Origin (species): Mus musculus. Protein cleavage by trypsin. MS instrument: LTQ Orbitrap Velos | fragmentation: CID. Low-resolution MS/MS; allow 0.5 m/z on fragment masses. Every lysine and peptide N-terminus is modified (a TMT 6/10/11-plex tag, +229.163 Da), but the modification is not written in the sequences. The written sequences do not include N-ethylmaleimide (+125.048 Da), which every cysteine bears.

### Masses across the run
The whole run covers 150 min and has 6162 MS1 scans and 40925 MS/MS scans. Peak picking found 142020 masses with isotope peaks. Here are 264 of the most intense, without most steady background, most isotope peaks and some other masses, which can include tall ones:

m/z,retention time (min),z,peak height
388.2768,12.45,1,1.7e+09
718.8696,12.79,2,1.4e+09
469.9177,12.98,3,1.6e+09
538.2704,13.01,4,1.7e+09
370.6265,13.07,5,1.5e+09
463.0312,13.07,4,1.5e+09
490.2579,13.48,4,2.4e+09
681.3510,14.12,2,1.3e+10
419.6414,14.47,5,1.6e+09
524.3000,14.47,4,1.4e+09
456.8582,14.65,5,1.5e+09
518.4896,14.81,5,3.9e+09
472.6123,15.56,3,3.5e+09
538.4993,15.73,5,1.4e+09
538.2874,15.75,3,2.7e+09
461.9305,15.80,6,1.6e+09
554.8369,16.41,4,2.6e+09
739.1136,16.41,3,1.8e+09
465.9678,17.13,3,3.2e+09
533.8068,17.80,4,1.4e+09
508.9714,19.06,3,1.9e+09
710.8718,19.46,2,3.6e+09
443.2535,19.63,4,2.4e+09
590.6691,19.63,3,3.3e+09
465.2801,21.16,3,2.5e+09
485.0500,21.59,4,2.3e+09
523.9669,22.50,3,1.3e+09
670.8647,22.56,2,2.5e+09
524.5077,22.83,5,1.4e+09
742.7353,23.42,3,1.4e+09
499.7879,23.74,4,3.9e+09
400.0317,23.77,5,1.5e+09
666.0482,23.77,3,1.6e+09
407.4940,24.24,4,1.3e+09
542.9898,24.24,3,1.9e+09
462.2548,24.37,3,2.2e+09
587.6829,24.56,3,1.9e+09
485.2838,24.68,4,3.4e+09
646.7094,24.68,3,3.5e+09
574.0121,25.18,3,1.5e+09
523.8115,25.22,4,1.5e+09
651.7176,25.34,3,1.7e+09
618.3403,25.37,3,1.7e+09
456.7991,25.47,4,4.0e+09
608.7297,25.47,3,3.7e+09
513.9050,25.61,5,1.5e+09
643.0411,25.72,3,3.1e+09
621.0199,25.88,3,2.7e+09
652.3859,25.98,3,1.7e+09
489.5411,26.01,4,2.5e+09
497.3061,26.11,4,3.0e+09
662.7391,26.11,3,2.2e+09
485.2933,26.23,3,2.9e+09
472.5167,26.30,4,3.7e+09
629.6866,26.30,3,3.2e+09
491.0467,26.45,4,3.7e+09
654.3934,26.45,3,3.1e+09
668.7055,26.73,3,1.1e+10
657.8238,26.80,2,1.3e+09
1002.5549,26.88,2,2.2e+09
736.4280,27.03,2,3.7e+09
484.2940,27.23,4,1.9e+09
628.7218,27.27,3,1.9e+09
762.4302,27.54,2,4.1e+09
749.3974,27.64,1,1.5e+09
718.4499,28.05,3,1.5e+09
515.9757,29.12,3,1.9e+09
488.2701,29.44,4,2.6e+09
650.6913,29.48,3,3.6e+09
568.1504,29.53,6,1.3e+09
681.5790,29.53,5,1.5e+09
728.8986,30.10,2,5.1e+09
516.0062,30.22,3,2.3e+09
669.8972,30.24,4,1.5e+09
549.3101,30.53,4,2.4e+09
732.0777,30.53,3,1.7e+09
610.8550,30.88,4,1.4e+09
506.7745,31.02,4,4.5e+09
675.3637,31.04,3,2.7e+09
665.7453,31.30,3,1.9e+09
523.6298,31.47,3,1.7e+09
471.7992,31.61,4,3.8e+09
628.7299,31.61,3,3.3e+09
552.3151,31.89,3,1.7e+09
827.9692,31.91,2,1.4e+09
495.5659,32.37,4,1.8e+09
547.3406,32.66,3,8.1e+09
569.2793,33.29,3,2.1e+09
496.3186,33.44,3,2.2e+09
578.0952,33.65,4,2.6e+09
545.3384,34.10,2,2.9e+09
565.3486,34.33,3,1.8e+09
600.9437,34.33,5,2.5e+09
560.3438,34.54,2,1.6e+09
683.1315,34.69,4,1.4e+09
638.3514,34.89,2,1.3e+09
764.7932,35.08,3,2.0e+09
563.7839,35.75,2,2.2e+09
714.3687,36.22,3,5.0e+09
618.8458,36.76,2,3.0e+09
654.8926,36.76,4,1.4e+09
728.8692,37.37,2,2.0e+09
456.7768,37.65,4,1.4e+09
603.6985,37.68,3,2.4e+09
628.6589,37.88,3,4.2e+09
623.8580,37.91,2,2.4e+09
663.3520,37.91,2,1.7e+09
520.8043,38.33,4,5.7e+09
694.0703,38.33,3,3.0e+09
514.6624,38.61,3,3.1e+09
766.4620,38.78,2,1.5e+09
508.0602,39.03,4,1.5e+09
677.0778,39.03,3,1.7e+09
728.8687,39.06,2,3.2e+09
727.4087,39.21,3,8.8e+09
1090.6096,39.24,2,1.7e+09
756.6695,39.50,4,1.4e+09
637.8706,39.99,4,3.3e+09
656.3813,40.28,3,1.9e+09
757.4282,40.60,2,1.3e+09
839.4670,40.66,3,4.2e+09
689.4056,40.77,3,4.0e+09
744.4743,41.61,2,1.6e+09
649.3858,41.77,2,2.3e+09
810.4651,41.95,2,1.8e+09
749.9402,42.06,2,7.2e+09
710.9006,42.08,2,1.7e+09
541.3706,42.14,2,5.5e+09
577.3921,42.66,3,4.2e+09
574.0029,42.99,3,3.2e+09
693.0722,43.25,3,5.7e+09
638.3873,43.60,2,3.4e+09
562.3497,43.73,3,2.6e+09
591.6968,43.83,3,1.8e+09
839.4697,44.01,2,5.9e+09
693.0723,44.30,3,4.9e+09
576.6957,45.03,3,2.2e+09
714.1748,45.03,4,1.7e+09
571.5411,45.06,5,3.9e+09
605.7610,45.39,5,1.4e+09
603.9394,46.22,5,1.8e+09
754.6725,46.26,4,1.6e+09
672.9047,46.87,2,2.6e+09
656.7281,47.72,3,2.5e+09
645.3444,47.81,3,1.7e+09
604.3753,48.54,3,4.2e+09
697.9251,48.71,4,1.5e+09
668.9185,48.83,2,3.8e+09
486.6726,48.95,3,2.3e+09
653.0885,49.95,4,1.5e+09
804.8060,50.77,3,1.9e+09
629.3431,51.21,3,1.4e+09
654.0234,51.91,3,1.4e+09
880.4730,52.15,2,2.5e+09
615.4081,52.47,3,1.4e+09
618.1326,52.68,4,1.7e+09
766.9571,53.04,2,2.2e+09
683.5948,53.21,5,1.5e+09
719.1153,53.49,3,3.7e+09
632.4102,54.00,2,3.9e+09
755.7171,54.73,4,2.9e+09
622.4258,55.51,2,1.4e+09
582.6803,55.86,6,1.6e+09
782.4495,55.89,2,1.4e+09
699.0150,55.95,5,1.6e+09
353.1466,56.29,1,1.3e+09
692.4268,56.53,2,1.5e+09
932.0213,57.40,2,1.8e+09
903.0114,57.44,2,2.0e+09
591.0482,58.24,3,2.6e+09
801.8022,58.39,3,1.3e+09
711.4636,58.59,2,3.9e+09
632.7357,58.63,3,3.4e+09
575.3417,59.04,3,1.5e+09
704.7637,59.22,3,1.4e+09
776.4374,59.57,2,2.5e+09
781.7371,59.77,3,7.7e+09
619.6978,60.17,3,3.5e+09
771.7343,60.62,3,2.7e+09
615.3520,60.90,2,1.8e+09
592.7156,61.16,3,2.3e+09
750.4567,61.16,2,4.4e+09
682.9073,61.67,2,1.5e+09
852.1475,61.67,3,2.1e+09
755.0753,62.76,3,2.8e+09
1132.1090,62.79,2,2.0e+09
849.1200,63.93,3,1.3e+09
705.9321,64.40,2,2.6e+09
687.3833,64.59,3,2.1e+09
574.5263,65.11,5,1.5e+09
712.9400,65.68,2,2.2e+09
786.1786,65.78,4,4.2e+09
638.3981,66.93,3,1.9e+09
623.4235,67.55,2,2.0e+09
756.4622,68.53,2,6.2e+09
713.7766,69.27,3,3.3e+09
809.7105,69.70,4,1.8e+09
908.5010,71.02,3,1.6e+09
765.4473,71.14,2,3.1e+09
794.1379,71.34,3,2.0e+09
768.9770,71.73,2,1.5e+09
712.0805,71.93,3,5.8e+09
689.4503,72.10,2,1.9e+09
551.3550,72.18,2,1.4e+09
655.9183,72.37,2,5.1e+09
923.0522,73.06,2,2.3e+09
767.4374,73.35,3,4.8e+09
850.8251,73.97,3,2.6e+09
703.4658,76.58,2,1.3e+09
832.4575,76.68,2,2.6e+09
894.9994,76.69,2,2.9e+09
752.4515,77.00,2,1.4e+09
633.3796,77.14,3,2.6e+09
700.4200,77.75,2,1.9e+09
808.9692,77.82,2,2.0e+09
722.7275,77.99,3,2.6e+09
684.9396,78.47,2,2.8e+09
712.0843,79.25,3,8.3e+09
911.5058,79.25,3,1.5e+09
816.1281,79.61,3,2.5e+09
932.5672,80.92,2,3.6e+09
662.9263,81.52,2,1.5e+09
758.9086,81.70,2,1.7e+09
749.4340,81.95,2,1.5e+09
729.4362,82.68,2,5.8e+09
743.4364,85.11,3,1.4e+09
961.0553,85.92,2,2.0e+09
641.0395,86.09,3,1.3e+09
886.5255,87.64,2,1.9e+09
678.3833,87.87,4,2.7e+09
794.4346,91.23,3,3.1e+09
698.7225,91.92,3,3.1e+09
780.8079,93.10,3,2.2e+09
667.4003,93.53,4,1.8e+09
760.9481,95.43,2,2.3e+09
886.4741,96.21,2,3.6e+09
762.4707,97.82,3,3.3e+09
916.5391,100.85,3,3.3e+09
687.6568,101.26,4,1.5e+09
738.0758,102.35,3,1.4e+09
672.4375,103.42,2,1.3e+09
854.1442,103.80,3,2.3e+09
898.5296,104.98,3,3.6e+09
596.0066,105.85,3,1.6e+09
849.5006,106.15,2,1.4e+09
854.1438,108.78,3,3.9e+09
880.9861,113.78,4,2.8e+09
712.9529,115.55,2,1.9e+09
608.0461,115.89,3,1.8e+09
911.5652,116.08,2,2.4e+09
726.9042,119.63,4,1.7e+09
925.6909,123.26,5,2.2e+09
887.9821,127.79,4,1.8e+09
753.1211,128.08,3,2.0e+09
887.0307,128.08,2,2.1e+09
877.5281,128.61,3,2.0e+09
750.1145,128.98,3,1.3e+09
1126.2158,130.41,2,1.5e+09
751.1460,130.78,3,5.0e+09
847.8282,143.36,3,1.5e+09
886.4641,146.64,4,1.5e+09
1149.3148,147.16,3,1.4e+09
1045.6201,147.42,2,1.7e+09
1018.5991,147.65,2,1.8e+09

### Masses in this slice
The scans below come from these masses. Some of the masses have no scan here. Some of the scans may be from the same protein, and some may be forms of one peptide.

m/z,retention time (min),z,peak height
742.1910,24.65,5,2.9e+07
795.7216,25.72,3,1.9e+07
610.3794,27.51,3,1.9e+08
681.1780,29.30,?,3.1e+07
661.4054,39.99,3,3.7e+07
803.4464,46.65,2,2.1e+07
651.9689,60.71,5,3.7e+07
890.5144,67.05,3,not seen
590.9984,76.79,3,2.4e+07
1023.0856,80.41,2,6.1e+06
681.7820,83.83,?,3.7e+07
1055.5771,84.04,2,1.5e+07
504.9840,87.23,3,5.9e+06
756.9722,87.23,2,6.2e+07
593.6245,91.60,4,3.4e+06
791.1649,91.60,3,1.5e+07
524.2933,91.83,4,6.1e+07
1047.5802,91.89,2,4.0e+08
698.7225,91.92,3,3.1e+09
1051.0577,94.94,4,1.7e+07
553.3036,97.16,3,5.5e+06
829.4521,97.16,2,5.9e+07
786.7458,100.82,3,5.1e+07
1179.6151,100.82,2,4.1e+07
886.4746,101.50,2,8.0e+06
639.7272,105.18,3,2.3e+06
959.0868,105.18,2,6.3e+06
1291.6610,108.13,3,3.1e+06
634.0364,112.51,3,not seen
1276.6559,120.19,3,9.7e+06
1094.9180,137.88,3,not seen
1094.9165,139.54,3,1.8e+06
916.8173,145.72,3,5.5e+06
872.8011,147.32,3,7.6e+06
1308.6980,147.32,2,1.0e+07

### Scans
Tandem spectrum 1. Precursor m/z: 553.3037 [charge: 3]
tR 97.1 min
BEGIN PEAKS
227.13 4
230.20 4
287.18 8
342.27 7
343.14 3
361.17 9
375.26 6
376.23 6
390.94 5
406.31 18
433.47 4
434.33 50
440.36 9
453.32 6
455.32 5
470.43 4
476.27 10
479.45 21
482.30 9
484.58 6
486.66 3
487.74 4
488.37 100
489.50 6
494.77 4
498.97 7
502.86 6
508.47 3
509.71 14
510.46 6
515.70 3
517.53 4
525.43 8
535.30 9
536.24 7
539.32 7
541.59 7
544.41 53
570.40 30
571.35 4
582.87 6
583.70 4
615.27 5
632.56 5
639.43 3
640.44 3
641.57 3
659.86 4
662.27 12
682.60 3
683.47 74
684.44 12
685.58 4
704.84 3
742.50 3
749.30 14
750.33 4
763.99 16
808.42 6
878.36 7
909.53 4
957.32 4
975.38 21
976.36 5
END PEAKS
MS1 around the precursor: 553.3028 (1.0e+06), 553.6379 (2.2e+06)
Candidates: {"ILNLPESWDWR": 0.99}
Assignments: 361.17 y(2)+, 375.26 y(5)++, 455.32 b(6)++, 476.27 y(3)+, 488.37 y(7)++, 544.41 y(8)++, 570.40 b(3)+, 571.35 b(3)+ 13C, 662.27 y(4)+, 683.47 b(4)+, 684.44 b(4)+ 13C, 749.30 y(5)+, 750.33 y(5)+ 13C, 878.36 y(6)+, 909.53 b(6)+, 975.38 y(7)+, 976.36 y(7)+ 13C

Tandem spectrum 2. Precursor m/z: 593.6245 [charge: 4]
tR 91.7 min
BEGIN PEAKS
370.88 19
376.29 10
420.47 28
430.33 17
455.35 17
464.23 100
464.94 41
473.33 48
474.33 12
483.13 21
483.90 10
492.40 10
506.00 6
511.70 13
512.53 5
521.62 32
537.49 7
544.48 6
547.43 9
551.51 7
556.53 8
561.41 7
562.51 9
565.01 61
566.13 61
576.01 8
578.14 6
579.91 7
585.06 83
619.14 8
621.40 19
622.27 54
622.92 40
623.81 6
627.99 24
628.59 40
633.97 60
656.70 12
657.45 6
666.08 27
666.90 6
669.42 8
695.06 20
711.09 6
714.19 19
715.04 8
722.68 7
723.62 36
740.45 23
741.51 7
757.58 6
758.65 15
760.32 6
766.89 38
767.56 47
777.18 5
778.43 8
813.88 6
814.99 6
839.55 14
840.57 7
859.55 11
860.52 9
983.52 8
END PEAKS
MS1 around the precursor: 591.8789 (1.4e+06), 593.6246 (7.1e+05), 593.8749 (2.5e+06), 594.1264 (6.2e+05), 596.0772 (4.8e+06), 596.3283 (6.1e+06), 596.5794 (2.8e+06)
Candidates: {"VILNAVSGFLSNPKPK": 0.99}
Assignments: 376.29 y(1)+, 455.35 y(2)-H2O+, 473.33 y(2)+, 474.33 y(2)+ 13C, 492.40 b(8)++, 521.62 y(5)++, 537.49 b(3)-H2O+, 565.01 y(6)++, 621.40 y(7)++, 622.27 b(10)++, 666.08 b(11)++, 669.42 b(4)+, 695.06 y(8)++, 723.62 y(9)++, 740.45 b(5)+, 741.51 b(5)+ 13C, 766.89 y(10)++, 839.55 b(6)+, 840.57 b(6)+ 13C, 983.52 b(8)+

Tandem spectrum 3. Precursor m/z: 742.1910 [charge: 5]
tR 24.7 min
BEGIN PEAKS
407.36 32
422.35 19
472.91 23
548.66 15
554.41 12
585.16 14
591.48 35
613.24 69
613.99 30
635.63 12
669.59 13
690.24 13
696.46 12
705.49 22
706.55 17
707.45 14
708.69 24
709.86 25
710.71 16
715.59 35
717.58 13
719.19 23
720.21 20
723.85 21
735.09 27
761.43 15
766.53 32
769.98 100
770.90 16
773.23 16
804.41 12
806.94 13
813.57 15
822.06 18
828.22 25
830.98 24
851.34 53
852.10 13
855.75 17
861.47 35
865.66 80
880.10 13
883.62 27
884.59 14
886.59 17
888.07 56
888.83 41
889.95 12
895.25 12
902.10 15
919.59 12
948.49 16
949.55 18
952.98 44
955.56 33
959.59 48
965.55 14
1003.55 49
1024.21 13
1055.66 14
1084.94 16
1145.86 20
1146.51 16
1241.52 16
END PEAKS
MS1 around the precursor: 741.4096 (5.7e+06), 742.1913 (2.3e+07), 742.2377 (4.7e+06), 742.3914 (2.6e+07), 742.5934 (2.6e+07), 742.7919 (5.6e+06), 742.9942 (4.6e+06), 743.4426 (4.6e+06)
Candidates: {"LLKPGEEPSEYTDEEDTKDHSKQD": 0.99}
Assignments: 407.36 b(3)++, 422.35 y(5)++, 613.24 b(7)++, 669.59 y(13)+++, 705.49 b(9)++, 723.85 y(14)+++, 766.53 y(9)++, 769.98 b(10)++, 813.57 b(3)+, 828.22 y(17)+++, 830.98 y(10)++, 851.34 b(11)++, 902.10 b(12)++, 952.98 y(12)++, 955.56 b(19)+++, 959.59 b(13)++, 1003.55 y(13)++, 1024.21 b(14)++, 1084.94 y(14)++ or y(22)+++, 1241.52 y(17)++

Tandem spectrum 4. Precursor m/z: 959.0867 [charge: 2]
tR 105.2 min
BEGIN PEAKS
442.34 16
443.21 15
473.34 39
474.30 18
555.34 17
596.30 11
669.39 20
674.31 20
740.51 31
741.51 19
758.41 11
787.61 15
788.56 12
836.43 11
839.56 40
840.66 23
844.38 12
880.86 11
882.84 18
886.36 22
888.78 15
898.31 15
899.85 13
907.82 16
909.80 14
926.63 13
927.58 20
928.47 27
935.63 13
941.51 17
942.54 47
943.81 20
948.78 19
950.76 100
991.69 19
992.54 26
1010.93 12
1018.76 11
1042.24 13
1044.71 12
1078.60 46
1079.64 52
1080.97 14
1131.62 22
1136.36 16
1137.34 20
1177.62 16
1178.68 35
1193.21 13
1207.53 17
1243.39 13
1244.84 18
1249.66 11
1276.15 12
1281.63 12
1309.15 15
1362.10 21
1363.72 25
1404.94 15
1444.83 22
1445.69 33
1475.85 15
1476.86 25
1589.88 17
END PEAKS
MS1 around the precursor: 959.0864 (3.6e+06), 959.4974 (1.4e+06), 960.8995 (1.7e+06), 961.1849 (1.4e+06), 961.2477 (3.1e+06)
Relative to scan 2, this peptide measures about 454.31 Da lighter. The peaks in common include scan 2's b(4)+, b(5)+, b(6)+ and y(2)+.
Candidates: {"VILNAVSGFLSNPK": 0.99}
Assignments: 442.34 b(2)+, 473.34 y(2)+, 555.34 b(3)+, 669.39 b(4)+, 674.31 y(4)+, 740.51 b(5)+, 741.51 b(5)+ 13C, 787.61 y(5)+, 839.56 b(6)+, 840.66 b(6)+ 13C, 926.63 b(7)+, 991.69 y(7)+, 1078.60 y(8)+, 1177.62 y(9)+, 1444.83 b(12)+, 1475.85 y(12)+

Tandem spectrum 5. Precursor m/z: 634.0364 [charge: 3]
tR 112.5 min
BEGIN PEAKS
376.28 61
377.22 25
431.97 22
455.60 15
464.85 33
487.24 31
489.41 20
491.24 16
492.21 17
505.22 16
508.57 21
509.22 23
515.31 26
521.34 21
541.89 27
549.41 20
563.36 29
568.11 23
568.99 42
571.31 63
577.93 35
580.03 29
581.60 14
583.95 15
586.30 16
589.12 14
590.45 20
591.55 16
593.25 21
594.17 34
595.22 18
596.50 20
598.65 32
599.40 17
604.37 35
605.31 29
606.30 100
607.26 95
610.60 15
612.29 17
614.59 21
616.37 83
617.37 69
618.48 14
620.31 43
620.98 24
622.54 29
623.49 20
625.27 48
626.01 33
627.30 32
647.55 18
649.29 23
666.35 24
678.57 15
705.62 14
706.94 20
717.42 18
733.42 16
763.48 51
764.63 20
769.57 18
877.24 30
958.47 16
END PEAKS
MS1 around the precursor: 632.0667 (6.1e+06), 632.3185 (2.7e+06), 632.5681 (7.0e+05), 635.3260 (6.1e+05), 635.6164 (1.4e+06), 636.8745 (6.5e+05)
Candidates: unassigned

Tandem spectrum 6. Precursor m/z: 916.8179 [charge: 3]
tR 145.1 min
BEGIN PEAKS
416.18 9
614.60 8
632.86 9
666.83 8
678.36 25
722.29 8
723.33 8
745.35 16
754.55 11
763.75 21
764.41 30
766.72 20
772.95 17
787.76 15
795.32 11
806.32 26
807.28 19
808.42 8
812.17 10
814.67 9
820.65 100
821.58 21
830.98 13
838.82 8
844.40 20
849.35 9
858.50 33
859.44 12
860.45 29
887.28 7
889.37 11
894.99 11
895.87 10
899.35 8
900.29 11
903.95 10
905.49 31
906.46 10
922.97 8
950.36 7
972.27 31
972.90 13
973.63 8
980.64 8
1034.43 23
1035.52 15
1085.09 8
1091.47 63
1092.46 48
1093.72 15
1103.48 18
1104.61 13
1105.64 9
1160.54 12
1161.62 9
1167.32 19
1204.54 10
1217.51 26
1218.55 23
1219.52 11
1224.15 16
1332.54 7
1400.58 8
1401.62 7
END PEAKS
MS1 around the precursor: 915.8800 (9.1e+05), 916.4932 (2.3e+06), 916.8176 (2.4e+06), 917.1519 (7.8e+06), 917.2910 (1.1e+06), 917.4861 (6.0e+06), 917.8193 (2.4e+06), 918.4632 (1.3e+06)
Candidates: {"TGILMLNMGGPETLGEVQDFLQR": 0.99}
Assignments: 416.18 y(3)+, 678.36 y(5)+, 722.29 b(12)++, 745.35 b(5)+, 772.95 b(13)++, 795.32 y(14)++, 806.32 y(6)+, 820.65 b(14)-H2O++, 887.28 y(7)-H2O+, 889.37 y(16)++, 905.49 y(7)+, 906.46 y(7)+ 13C, 972.27 b(17)++, 1034.43 y(8)+, 1035.52 y(8)+ 13C, 1091.47 y(9)+, 1092.46 y(9)+ 13C, 1093.72 b(19)++, 1103.48 b(8)+, 1104.61 b(8)+ 13C, 1160.54 b(9)+, 1161.62 b(9)+ 13C, 1167.32 b(20)++, 1204.54 y(10)+, 1217.51 b(10)+, 1218.55 b(10)+ 13C

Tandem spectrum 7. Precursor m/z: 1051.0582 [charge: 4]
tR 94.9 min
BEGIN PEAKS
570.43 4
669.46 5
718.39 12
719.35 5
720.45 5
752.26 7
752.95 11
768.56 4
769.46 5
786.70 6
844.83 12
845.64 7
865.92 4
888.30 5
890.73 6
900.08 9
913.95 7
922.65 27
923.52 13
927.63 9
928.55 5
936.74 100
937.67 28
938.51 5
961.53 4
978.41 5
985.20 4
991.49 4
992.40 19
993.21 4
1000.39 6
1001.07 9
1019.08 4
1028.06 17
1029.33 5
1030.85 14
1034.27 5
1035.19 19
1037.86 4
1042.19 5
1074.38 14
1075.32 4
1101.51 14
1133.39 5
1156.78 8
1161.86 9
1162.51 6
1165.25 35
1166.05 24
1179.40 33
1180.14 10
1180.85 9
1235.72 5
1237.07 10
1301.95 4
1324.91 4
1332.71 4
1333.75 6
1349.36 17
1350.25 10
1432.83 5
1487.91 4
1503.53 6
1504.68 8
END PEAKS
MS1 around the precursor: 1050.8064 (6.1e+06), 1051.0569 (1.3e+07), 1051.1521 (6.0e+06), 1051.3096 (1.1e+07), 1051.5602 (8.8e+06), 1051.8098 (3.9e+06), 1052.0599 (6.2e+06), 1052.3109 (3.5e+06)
Candidates: {"FILDGWHEM(ox)EPENPLFQPSPSMNNLVAQKK as its M+1 isotope": 0.45, "FILDGWHEM(ox)EPENPLFQPSPSMN(deam)NLVAQKK": 0.10, "FILDGWHEM(ox)EPENPLFQPSPSMNN(deam)LVAQKK": 0.10, "FILDGWHEM(ox)EPENPLFQPSPSMNNLVAQ(deam)KK": 0.05}
Assignments (top candidate): 718.39 b(4)+, 719.35 b(4)+ 13C, 844.83 y(11)++, 900.08 y(20)+++, 922.65 b(13)++, 936.74 y(13)++, 961.53 b(6)+, 1035.19 y(23)+++, 1074.38 y(15)++, 1101.51 b(16)++, 1161.86 y(26)+++, 1165.25 b(17)++, 1179.40 y(17)++, 1349.36 y(20)++ or b(21)++

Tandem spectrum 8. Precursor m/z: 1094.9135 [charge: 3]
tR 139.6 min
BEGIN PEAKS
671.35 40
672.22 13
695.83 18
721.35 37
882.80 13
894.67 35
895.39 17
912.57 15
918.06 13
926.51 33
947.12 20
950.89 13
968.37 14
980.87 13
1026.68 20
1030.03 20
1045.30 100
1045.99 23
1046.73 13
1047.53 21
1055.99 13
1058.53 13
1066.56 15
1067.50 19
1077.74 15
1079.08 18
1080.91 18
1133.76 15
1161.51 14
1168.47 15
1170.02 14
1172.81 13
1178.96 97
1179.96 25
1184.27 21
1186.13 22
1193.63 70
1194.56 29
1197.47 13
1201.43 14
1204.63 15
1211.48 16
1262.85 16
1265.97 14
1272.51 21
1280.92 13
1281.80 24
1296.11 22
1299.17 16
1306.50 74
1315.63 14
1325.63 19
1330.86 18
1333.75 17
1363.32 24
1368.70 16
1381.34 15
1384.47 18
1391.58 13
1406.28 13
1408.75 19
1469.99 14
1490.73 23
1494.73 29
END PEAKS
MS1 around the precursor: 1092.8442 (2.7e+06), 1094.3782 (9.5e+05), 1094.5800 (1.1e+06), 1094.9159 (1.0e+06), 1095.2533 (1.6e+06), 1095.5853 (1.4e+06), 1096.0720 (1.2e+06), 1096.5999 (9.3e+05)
Candidates: {"GDIGVPGTPGLPGFPGVSGPPGITGFPGFTGSR as its M+1 isotope": 0.90}
Assignments: 671.35 b(5)+, 672.22 b(5)+ 13C, 695.83 y(14)++, 721.35 y(7)+, 894.67 y(19)++, 918.06 b(18)++, 926.51 b(8)+, 1045.30 y(22)++, 1178.96 y(25)++ or b(24)++, 1193.63 b(11)+, 1194.56 b(11)+ 13C, 1306.50 y(28)++, 1384.47 y(30)++, 1494.73 b(14)+

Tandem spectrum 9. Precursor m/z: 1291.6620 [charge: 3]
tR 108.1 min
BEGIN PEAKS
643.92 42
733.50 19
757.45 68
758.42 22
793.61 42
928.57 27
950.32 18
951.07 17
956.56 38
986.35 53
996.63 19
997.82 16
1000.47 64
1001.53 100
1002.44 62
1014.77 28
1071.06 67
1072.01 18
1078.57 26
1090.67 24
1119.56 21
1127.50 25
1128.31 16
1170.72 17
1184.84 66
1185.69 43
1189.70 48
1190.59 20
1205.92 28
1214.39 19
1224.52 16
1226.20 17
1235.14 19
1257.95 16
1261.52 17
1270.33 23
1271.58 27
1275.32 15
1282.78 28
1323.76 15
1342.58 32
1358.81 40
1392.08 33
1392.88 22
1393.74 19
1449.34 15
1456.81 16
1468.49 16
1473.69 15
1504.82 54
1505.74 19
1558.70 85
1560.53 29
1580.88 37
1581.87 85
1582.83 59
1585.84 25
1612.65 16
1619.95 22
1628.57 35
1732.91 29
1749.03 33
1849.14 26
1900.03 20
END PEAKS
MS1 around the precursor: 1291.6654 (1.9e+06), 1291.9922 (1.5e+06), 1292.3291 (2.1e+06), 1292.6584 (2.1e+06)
Candidates: {"EPWDGKDGELPVEDDIDLSDVELDDLEK": 0.90}
Assignments: 643.92 b(7)++, 733.50 y(4)+, 757.45 b(4)+, 758.42 b(4)+ 13C, 793.61 b(10)++, 1071.06 b(15)++, 1090.67 y(7)+, 1127.50 b(16)++, 1189.70 y(8)+, 1190.59 y(8)+ 13C, 1342.58 b(20)++, 1392.08 b(21)++, 1456.81 b(22)++, 1504.82 y(11)+, 1505.74 y(11)+ 13C, 1558.70 y(24)++, 1585.84 b(10)+, 1619.95 y(12)+, 1628.57 b(25)++, 1732.91 y(13)+

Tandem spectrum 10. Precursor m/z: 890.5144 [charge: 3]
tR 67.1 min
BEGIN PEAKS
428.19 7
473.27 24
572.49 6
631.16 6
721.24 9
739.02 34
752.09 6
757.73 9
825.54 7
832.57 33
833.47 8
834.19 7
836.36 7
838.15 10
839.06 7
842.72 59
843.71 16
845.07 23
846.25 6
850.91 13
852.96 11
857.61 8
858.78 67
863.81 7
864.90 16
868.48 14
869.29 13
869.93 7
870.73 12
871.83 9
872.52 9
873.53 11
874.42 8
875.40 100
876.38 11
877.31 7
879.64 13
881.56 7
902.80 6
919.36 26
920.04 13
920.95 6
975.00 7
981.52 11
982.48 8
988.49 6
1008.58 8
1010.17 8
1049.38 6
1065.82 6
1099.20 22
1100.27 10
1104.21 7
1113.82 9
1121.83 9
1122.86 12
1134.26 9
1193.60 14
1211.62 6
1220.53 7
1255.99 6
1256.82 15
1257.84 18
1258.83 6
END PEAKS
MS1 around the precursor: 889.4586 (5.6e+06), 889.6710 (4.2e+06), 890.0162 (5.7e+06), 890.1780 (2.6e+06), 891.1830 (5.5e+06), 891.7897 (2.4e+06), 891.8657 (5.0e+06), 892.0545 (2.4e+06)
Candidates: {"SGAYLFLPDSEAKPYVPK": 0.90}
Assignments: 473.27 y(2)+, 572.49 y(3)+, 721.24 b(5)+, 739.02 y(9)++, 832.57 y(5)+, 833.47 y(5)+ 13C, 845.07 y(11)++, 868.48 b(6)+, 919.36 b(13)++, 975.00 y(13)++, 981.52 b(7)+, 982.48 b(7)+ 13C, 1099.20 b(16)++, 1104.21 y(15)-H2O++, 1193.60 b(9)+

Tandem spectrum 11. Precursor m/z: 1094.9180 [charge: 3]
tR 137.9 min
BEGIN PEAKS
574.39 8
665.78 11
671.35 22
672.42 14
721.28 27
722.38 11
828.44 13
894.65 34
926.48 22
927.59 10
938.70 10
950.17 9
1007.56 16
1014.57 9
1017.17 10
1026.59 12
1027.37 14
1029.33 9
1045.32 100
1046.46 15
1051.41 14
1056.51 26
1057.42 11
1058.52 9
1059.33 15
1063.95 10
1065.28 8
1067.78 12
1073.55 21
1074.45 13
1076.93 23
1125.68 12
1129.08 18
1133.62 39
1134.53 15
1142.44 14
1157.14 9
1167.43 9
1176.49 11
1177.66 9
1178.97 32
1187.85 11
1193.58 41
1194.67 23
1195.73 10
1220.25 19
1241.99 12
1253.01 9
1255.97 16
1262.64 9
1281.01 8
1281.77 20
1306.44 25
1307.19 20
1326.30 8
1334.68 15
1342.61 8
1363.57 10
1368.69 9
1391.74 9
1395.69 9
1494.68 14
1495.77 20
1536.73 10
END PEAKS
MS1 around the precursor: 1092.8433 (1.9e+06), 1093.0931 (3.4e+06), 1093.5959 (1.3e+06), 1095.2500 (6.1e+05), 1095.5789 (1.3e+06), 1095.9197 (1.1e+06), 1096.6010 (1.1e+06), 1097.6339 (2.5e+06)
Candidates: {"GDIGVPGTPGLPGFPGVSGPPGITGFPGFTGSR as its M+1 isotope": 0.60}
Assignments: 671.35 b(5)+, 721.28 y(7)+, 722.38 y(7)+ 13C, 894.65 y(19)++, 926.48 b(8)+, 927.59 b(8)+ 13C, 1026.59 y(10)+, 1045.32 y(22)++, 1178.97 y(25)++ or b(24)++, 1193.58 b(11)+, 1194.67 b(11)+ 13C, 1306.44 y(28)++, 1494.68 b(14)+

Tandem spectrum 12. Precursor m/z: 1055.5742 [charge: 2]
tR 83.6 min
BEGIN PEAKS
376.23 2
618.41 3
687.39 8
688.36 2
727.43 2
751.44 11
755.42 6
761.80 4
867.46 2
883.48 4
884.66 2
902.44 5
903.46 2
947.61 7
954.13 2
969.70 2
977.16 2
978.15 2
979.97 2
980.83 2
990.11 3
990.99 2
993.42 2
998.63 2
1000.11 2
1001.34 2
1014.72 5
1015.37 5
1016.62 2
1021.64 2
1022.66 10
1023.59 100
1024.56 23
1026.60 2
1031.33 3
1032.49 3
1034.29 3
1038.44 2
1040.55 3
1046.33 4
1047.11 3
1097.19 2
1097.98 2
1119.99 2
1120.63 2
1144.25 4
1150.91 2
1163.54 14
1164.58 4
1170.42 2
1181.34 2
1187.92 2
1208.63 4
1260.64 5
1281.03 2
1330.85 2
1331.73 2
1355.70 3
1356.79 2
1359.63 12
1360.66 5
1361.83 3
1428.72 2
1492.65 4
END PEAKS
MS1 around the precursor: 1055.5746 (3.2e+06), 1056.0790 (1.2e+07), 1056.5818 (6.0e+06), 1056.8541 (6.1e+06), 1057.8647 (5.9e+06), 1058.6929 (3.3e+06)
Candidates: {"FAGLHFFNPVPMM(ox)K": 0.50, "FAGLHFFNPVPM(ox)MK": 0.45}
Assignments (top candidate): 376.23 y(1)+, 618.41 b(4)+, 727.43 a(5)+, 751.44 y(4)+, 755.42 b(5)+, 902.44 b(6)+, 903.46 b(6)+ 13C, 947.61 y(6)+, 1163.54 b(8)+, 1164.58 b(8)+ 13C, 1208.63 y(8)+, 1260.64 b(9)+, 1331.73 a(10)+, 1355.70 y(9)+, 1356.79 y(9)+ 13C, 1359.63 b(10)+, 1360.66 b(10)+ 13C, 1428.72 a(11)+, 1492.65 y(10)+

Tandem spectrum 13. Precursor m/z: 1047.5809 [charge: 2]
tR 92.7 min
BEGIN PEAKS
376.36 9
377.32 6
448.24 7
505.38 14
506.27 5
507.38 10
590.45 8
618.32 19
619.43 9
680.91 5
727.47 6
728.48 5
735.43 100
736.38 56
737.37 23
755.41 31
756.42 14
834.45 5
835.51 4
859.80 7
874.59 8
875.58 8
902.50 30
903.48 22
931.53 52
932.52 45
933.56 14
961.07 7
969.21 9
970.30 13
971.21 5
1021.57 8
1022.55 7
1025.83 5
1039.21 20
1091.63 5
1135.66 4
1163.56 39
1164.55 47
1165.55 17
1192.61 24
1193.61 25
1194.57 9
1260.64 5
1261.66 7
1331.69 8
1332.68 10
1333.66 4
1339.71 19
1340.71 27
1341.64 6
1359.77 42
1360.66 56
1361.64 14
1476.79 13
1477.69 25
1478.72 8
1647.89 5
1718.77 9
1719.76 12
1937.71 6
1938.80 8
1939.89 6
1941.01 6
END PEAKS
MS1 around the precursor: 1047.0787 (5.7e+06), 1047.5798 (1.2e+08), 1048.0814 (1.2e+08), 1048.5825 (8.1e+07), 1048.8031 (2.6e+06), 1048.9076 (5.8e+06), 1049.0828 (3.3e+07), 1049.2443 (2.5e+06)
Candidates: {"FAGLHFFNPVPMMK": 0.99}
Assignments: 376.36 y(1)+, 448.24 b(2)+, 505.38 b(3)+, 506.27 b(3)+ 13C, 507.38 y(2)+, 590.45 a(4)+, 618.32 b(4)+, 619.43 b(4)+ 13C, 727.47 a(5)+, 735.43 y(4)+, 736.38 y(4)+ 13C, 755.41 b(5)+, 756.42 b(5)+ 13C, 834.45 y(5)+, 874.59 a(6)+, 902.50 b(6)+, 903.48 b(6)+ 13C, 931.53 y(6)+, 1021.57 a(7)+, 1135.66 a(8)+, 1163.56 b(8)+, 1192.61 y(8)+, 1260.64 b(9)+, 1331.69 a(10)+, 1339.71 y(9)+, 1359.77 b(10)+, 1476.79 y(10)+, 1718.77 b(13)+

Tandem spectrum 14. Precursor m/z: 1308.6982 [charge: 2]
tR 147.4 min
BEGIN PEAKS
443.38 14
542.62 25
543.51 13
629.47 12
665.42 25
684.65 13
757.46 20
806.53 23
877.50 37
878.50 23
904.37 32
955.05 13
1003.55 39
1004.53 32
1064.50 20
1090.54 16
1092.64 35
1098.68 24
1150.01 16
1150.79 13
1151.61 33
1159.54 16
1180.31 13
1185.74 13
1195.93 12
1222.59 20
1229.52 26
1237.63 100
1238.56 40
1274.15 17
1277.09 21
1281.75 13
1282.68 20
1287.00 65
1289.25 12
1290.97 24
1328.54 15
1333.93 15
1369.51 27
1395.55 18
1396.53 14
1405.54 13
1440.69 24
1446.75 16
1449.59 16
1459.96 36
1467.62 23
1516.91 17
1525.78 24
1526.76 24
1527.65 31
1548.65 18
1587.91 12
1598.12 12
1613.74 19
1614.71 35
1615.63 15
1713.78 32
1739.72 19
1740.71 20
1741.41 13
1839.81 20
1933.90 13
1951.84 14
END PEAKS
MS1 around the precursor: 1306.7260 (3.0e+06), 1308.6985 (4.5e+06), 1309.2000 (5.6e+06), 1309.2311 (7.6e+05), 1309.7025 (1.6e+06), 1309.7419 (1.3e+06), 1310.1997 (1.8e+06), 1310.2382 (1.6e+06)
Candidates: {"NVVSQFVSSMSASADVLAMSK": 0.99}
Assignments: 443.38 b(2)+, 629.47 b(4)+, 665.42 y(4)+, 757.46 b(5)+, 877.50 y(6)+, 878.50 y(6)+ 13C, 904.37 b(6)+, 1003.55 b(7)+, 1090.54 b(8)+, 1159.54 b(9)-H2O+, 1395.55 b(11)+, 1396.53 b(11)+ 13C, 1525.78 a(13)+, 1526.76 y(13)+, 1613.74 y(14)+, 1739.72 b(15)+, 1740.71 b(15)+ 13C, 1933.90 b(17)-H2O+, 1951.84 b(17)+

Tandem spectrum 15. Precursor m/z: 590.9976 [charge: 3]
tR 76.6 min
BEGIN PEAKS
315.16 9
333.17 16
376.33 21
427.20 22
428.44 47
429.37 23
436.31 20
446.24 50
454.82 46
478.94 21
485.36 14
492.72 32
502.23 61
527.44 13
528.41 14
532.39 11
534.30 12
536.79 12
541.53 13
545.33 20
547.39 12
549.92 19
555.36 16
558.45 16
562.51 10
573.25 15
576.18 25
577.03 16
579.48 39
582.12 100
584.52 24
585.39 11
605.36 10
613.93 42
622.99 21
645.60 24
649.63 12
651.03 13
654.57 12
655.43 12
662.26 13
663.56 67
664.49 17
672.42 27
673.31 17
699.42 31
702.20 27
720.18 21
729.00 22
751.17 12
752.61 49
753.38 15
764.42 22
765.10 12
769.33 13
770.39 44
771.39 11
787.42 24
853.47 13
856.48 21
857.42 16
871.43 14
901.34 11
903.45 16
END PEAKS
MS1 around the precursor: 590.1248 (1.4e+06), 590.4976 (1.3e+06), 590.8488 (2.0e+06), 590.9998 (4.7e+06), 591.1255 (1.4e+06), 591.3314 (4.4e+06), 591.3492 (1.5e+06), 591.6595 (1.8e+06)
Candidates: {"LAAVDAT(-h2o)MNQVLASR": 0.65, "LAAVD(-h2o)ATMNQVLASR": 0.15}
Assignments (top candidate): 315.16 y(3)-H2O+ or a(1)+, 333.17 y(3)+, 427.20 b(7)++, 446.24 y(4)+, 485.36 b(3)+, 492.72 b(8)++, 536.79 y(10)++, 545.33 y(5)+, 549.92 b(9)++, 613.93 b(10)++, 663.56 b(11)++, 699.42 b(5)+, 770.39 b(6)+, 771.39 b(6)+ 13C, 787.42 y(7)+, 853.47 b(7)+

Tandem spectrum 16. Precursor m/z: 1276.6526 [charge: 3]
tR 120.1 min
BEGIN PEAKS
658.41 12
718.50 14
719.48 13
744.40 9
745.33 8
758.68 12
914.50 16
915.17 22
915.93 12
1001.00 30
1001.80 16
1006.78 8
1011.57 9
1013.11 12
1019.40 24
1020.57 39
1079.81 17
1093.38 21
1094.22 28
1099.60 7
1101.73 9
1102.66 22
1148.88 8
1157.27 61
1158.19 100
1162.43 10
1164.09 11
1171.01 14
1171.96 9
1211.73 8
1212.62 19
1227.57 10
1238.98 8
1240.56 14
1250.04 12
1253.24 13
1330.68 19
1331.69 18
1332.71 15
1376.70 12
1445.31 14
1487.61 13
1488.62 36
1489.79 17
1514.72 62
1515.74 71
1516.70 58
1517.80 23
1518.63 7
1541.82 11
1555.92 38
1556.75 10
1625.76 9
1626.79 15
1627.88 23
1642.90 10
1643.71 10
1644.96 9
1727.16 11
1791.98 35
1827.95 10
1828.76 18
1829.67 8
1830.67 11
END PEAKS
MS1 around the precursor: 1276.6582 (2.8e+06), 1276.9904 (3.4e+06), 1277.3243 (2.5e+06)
Candidates: {"FILDGWHEMEPENPLFQPSPSMNNLVAQ(deam)K": 0.40, "FILDGWHEMEPENPLFQPSPSMNN(deam)LVAQK": 0.15, "FILDGWHEMEPENPLFQPSPSMN(deam)NLVAQK": 0.15}
Assignments (top candidate): 658.41 y(4)-NH3+, 718.50 b(4)+, 744.40 b(10)++, 758.68 y(12)++, 914.50 b(13)++, 1001.00 y(16)++, 1019.40 b(15)++, 1093.38 b(16)++, 1148.88 b(17)-NH3++, 1157.27 b(17)++, 1171.01 y(19)++, 1227.57 b(8)+, 1330.68 a(9)+, 1487.61 b(10)+, 1515.74 y(12)+, 1516.70 y(12)+ 13C, 1555.92 y(25)++, 1625.76 y(13)-H2O+, 1626.79 b(26)++ or y(13)-NH3+, 1727.16 b(28)++, 1827.95 b(13)+

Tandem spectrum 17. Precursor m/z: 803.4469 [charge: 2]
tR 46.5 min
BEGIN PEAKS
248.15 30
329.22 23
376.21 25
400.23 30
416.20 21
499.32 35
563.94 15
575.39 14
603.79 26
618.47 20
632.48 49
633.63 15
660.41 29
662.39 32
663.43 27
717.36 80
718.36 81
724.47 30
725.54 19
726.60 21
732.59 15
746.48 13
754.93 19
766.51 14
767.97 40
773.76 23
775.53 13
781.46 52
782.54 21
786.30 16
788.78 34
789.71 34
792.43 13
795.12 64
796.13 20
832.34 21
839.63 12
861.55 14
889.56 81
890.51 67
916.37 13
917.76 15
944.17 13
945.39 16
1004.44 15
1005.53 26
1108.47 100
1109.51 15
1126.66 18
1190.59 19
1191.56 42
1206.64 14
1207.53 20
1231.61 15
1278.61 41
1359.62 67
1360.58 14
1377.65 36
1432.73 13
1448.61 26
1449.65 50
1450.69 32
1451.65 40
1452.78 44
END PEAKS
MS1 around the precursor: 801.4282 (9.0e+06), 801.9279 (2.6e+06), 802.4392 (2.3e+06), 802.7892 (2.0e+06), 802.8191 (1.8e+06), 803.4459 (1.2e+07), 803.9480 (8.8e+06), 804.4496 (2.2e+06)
Candidates: {"WWDNISAQK": 0.90}
Assignments: 376.21 y(1)+, 416.20 b(1)+, 575.39 y(3)+, 662.39 y(4)+, 717.36 b(3)+, 775.53 y(5)+, 889.56 y(6)+, 1004.44 y(7)+, 1190.59 y(8)+

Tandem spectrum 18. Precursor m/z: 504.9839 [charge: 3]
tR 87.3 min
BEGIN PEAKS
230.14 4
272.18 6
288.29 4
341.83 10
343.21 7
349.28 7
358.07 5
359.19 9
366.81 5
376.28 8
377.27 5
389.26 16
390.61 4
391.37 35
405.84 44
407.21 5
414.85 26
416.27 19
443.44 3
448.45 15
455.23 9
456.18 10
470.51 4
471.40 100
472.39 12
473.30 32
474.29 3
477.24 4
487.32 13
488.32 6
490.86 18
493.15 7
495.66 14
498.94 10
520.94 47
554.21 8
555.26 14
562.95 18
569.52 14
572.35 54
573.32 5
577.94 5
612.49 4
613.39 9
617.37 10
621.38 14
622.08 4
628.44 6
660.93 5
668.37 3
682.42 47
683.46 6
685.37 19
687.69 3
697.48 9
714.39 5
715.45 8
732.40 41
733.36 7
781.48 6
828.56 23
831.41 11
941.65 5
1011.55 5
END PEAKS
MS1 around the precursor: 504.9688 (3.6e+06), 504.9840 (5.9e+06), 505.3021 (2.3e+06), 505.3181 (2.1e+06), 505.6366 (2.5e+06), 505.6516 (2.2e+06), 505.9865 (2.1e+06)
Candidates: {"LSVVSLLVNSPR": 0.99}
Assignments: 272.18 y(2)+, 359.19 y(3)+, 405.84 b(6)-H2O++, 414.85 b(6)++, 443.44 y(8)++, 455.23 y(4)-H2O+, 456.18 y(4)-NH3+, 471.40 b(7)++, 473.30 y(4)+, 474.29 y(4)+ 13C, 520.94 b(8)++, 555.26 y(5)-NH3+, 572.35 y(5)+, 573.32 y(5)+ 13C, 621.38 b(10)++, 628.44 b(4)+, 685.37 y(6)+, 697.48 b(5)-H2O+, 715.45 b(5)+, 828.56 b(6)+, 941.65 b(7)+

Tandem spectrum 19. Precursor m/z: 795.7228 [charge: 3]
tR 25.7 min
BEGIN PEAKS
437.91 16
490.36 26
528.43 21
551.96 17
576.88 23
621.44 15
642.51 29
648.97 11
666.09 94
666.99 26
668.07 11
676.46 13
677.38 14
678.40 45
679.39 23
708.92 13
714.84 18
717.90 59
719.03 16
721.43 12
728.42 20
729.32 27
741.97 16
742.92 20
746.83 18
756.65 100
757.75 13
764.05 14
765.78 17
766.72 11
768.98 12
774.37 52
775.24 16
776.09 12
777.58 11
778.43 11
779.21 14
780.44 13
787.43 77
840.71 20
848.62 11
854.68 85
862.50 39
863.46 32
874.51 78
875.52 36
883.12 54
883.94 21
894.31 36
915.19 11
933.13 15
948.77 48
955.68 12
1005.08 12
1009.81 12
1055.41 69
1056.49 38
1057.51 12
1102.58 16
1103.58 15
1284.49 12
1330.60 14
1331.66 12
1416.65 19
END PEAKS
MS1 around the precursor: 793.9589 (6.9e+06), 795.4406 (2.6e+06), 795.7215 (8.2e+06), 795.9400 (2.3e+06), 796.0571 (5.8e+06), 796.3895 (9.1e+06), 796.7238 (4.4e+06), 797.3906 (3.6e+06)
Candidates: {"HSQTDQEPMCPVGMNK": 0.99}
Assignments: 437.91 y(6)++, 490.36 y(2)+, 528.43 b(7)++, 551.96 y(7)++, 576.88 b(8)++, 621.44 y(3)+, 642.51 b(9)++, 666.09 y(9)++, 678.40 y(4)+, 679.39 y(4)+ 13C, 756.65 b(10)++, 777.58 y(5)+, 854.68 b(12)++, 874.51 y(6)+, 875.52 y(6)+ 13C, 883.12 b(13)++, 948.77 b(14)++, 1055.41 b(7)+, 1056.49 b(7)+ 13C, 1102.58 y(7)+, 1330.60 y(9)+, 1331.66 y(9)+ 13C

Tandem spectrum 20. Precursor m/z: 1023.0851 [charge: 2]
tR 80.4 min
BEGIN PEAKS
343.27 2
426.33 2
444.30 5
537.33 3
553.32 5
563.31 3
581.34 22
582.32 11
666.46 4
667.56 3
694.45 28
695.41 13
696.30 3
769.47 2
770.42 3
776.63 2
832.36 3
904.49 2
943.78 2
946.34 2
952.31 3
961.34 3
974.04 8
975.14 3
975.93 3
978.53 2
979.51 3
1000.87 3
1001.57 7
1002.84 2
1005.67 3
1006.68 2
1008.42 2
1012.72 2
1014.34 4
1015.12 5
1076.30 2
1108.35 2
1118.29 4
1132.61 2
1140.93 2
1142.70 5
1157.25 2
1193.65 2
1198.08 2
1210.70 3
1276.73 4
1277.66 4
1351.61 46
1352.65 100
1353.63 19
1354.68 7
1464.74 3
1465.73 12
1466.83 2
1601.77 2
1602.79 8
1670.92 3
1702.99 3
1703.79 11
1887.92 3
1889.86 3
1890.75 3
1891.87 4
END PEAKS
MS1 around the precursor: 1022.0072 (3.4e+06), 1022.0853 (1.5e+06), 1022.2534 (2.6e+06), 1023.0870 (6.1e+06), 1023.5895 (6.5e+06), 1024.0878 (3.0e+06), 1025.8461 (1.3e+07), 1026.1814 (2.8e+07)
Candidates: {"ITHIPLYFVNAQFPR": 0.90}
Assignments: 343.27 b(1)+, 426.33 b(2)-H2O+, 444.30 b(2)+, 553.32 a(3)+, 563.31 b(3)-H2O+, 581.34 b(3)+, 582.32 b(3)+ 13C, 666.46 a(4)+, 694.45 b(4)+, 695.41 b(4)+ 13C, 904.49 b(6)+, 978.53 y(8)+, 1351.61 y(11)+, 1464.74 y(12)+, 1601.77 y(13)+, 1702.99 y(14)+

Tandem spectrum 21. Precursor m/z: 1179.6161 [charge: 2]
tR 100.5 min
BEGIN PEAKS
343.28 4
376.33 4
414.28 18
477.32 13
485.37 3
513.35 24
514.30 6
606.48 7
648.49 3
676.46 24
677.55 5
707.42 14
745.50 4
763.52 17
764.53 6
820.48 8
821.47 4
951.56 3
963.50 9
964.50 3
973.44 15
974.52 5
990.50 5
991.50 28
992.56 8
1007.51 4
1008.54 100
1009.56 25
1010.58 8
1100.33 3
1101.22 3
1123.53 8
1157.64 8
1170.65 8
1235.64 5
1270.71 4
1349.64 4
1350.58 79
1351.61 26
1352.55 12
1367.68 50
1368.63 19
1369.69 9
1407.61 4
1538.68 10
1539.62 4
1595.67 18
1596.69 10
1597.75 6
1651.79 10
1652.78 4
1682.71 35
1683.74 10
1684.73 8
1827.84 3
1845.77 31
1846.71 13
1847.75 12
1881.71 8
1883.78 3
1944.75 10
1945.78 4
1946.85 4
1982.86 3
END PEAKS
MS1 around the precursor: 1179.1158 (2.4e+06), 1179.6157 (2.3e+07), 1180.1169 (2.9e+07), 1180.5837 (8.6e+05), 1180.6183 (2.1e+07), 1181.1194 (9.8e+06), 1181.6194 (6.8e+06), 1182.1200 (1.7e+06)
Candidates: {"IAVYSCPFDGMITETK": 0.99}
Assignments: 343.28 b(1)+, 376.33 y(1)+, 414.28 b(2)+, 477.32 y(2)+, 485.37 a(3)+, 513.35 b(3)+, 514.30 b(3)+ 13C, 606.48 y(3)+, 648.49 a(4)+, 676.46 b(4)+, 677.55 b(4)+ 13C, 707.42 y(4)+, 745.50 b(5)-H2O+, 763.52 b(5)+, 764.53 b(5)+ 13C, 820.48 y(5)+, 821.47 y(5)+ 13C, 951.56 y(6)+, 963.50 a(6)+, 973.44 b(6)-H2O+, 974.52 b(6)-H2O+ 13C, 990.50 y(7)-H2O+, 991.50 b(6)+, 992.56 b(6)+ 13C, 1008.54 y(7)+, 1009.56 y(7)+ 13C, 1123.53 y(8)+, 1170.65 parent-H2O++, 1235.64 b(8)+, 1270.71 y(9)+, 1349.64 y(10)-H2O+, 1350.58 b(9)+, 1351.61 b(9)+ 13C, 1367.68 y(10)+, 1368.63 y(10)+ 13C, 1407.61 b(10)+, 1538.68 b(11)+, 1539.62 b(11)+ 13C, 1595.67 y(11)+, 1596.69 y(11)+ 13C, 1651.79 b(12)+, 1652.78 b(12)+ 13C, 1682.71 y(12)+, 1683.74 y(12)+ 13C, 1827.84 y(13)-H2O+, 1845.77 y(13)+, 1846.71 y(13)+ 13C, 1944.75 y(14)+, 1945.78 y(14)+ 13C, 1982.86 b(15)+

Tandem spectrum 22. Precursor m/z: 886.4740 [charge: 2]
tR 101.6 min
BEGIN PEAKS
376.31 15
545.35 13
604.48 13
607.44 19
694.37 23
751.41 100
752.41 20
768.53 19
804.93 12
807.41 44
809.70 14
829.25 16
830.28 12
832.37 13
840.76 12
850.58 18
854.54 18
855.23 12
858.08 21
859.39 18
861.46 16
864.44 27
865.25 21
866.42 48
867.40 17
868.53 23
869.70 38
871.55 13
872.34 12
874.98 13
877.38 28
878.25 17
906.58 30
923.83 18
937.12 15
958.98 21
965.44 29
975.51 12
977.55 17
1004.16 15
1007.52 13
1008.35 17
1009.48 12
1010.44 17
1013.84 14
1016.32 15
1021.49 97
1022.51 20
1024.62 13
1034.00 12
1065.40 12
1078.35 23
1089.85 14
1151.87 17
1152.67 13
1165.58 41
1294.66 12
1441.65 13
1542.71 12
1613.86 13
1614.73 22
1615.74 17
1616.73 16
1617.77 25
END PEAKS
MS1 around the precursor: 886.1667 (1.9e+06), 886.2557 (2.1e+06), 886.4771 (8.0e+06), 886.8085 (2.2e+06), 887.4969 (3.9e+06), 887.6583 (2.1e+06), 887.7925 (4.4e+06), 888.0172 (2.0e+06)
Candidates: {"TFESLVDFCK": 0.99}
Assignments: 376.31 y(1)+, 607.44 b(3)+, 694.37 b(4)+, 751.41 y(3)+, 752.41 y(3)+ 13C, 807.41 b(5)+, 866.42 y(4)+, 867.40 y(4)+ 13C, 877.38 parent-H2O++, 906.58 b(6)+, 965.44 y(5)+, 1021.49 b(7)+, 1022.51 b(7)+ 13C, 1165.58 y(7)+, 1294.66 y(8)+, 1441.65 y(9)+

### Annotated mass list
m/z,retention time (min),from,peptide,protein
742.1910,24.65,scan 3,LLKPGEEPSEYTDEEDTKDHSKQD,Pgrmc2
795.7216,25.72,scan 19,HSQTDQEPMCPVGMNK,Col4a2
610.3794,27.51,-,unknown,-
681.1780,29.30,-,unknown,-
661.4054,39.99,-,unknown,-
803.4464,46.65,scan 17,WWDNISAQK,Man2a2
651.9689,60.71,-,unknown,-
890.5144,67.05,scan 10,SGAYLFLPDSEAKPYVPK,Man2a2
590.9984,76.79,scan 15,LAAVDAT(-h2o)MNQVLASR (uncertain),"a variant or close relative of Pdia6, if the peptide is right"
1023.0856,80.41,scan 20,ITHIPLYFVNAQFPR,Aaas
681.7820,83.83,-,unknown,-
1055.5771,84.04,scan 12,FAGLHFFNPVPMM(ox)K (site uncertain),Hadh
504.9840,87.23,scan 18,LSVVSLLVNSPR,Man2a2
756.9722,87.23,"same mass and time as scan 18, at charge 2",LSVVSLLVNSPR,Man2a2
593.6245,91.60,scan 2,VILNAVSGFLSNPKPK,Tor1a
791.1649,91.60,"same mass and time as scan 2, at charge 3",VILNAVSGFLSNPKPK,Tor1a
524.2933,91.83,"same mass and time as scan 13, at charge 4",FAGLHFFNPVPMMK,Hadh
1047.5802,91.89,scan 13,FAGLHFFNPVPMMK,Hadh
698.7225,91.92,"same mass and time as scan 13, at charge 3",FAGLHFFNPVPMMK,Hadh
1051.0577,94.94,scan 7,FILDGWHEM(ox)EPENPLFQPSPSMNNLVAQKK as its M+1 isotope (only a guess),"Hadh, if the peptide is right"
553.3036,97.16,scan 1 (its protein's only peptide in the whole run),ILNLPESWDWR,Ctsc (rests on one peptide)
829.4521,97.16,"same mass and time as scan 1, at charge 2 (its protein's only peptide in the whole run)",ILNLPESWDWR,Ctsc (rests on one peptide)
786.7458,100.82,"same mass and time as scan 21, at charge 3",IAVYSCPFDGMITETK,Cct8
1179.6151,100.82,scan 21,IAVYSCPFDGMITETK,Cct8
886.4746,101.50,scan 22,TFESLVDFCK,Hadh
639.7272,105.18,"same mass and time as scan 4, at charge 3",VILNAVSGFLSNPK,Tor1a
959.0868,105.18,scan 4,VILNAVSGFLSNPK,Tor1a
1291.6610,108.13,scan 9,EPWDGKDGELPVEDDIDLSDVELDDLEK,Pdia6
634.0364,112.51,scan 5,unknown,-
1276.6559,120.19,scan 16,FILDGWHEMEPENPLFQPSPSMNNLVAQ(deam)K (only a guess),"Hadh, if the peptide is right"
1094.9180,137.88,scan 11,GDIGVPGTPGLPGFPGVSGPPGITGFPGFTGSR as its M+1 isotope (uncertain),"Col4a2, if the peptide is right"
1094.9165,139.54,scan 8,GDIGVPGTPGLPGFPGVSGPPGITGFPGFTGSR as its M+1 isotope,Col4a2
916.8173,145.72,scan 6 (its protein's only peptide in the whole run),TGILMLNMGGPETLGEVQDFLQR,Fech (rests on one peptide)
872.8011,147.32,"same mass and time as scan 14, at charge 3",NVVSQFVSSMSASADVLAMSK,Uqcrfs1
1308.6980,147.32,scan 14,NVVSQFVSSMSASADVLAMSK,Uqcrfs1

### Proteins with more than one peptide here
- Scans 2 and 4: 2 peptides of Torsin-1A (Tor1a, Q9ER39). These scans cover residues 79-94 of its 333 residues.
- Scans 8 and 19: 2 peptides of Collagen alpha-2(IV) chain (Col4a2, P08122). These scans cover residues 1032-1064 and 1490-1505 of its 1707 residues. Scan 11 may belong here too.
- Scans 10, 17 and 18: 3 peptides of Alpha-mannosidase 2x (Man2a2, Q8BRK9). These scans cover residues 222-230, 661-672 and 811-828 of its 1152 residues.
- Scans 12, 13 and 22: 2 peptides of Hydroxyacyl-coenzyme A dehydrogenase, mitochondrial (Hadh, Q61425). These scans cover residues 166-179 and 193-202 of its 314 residues. Scans 7 and 16 may belong here too.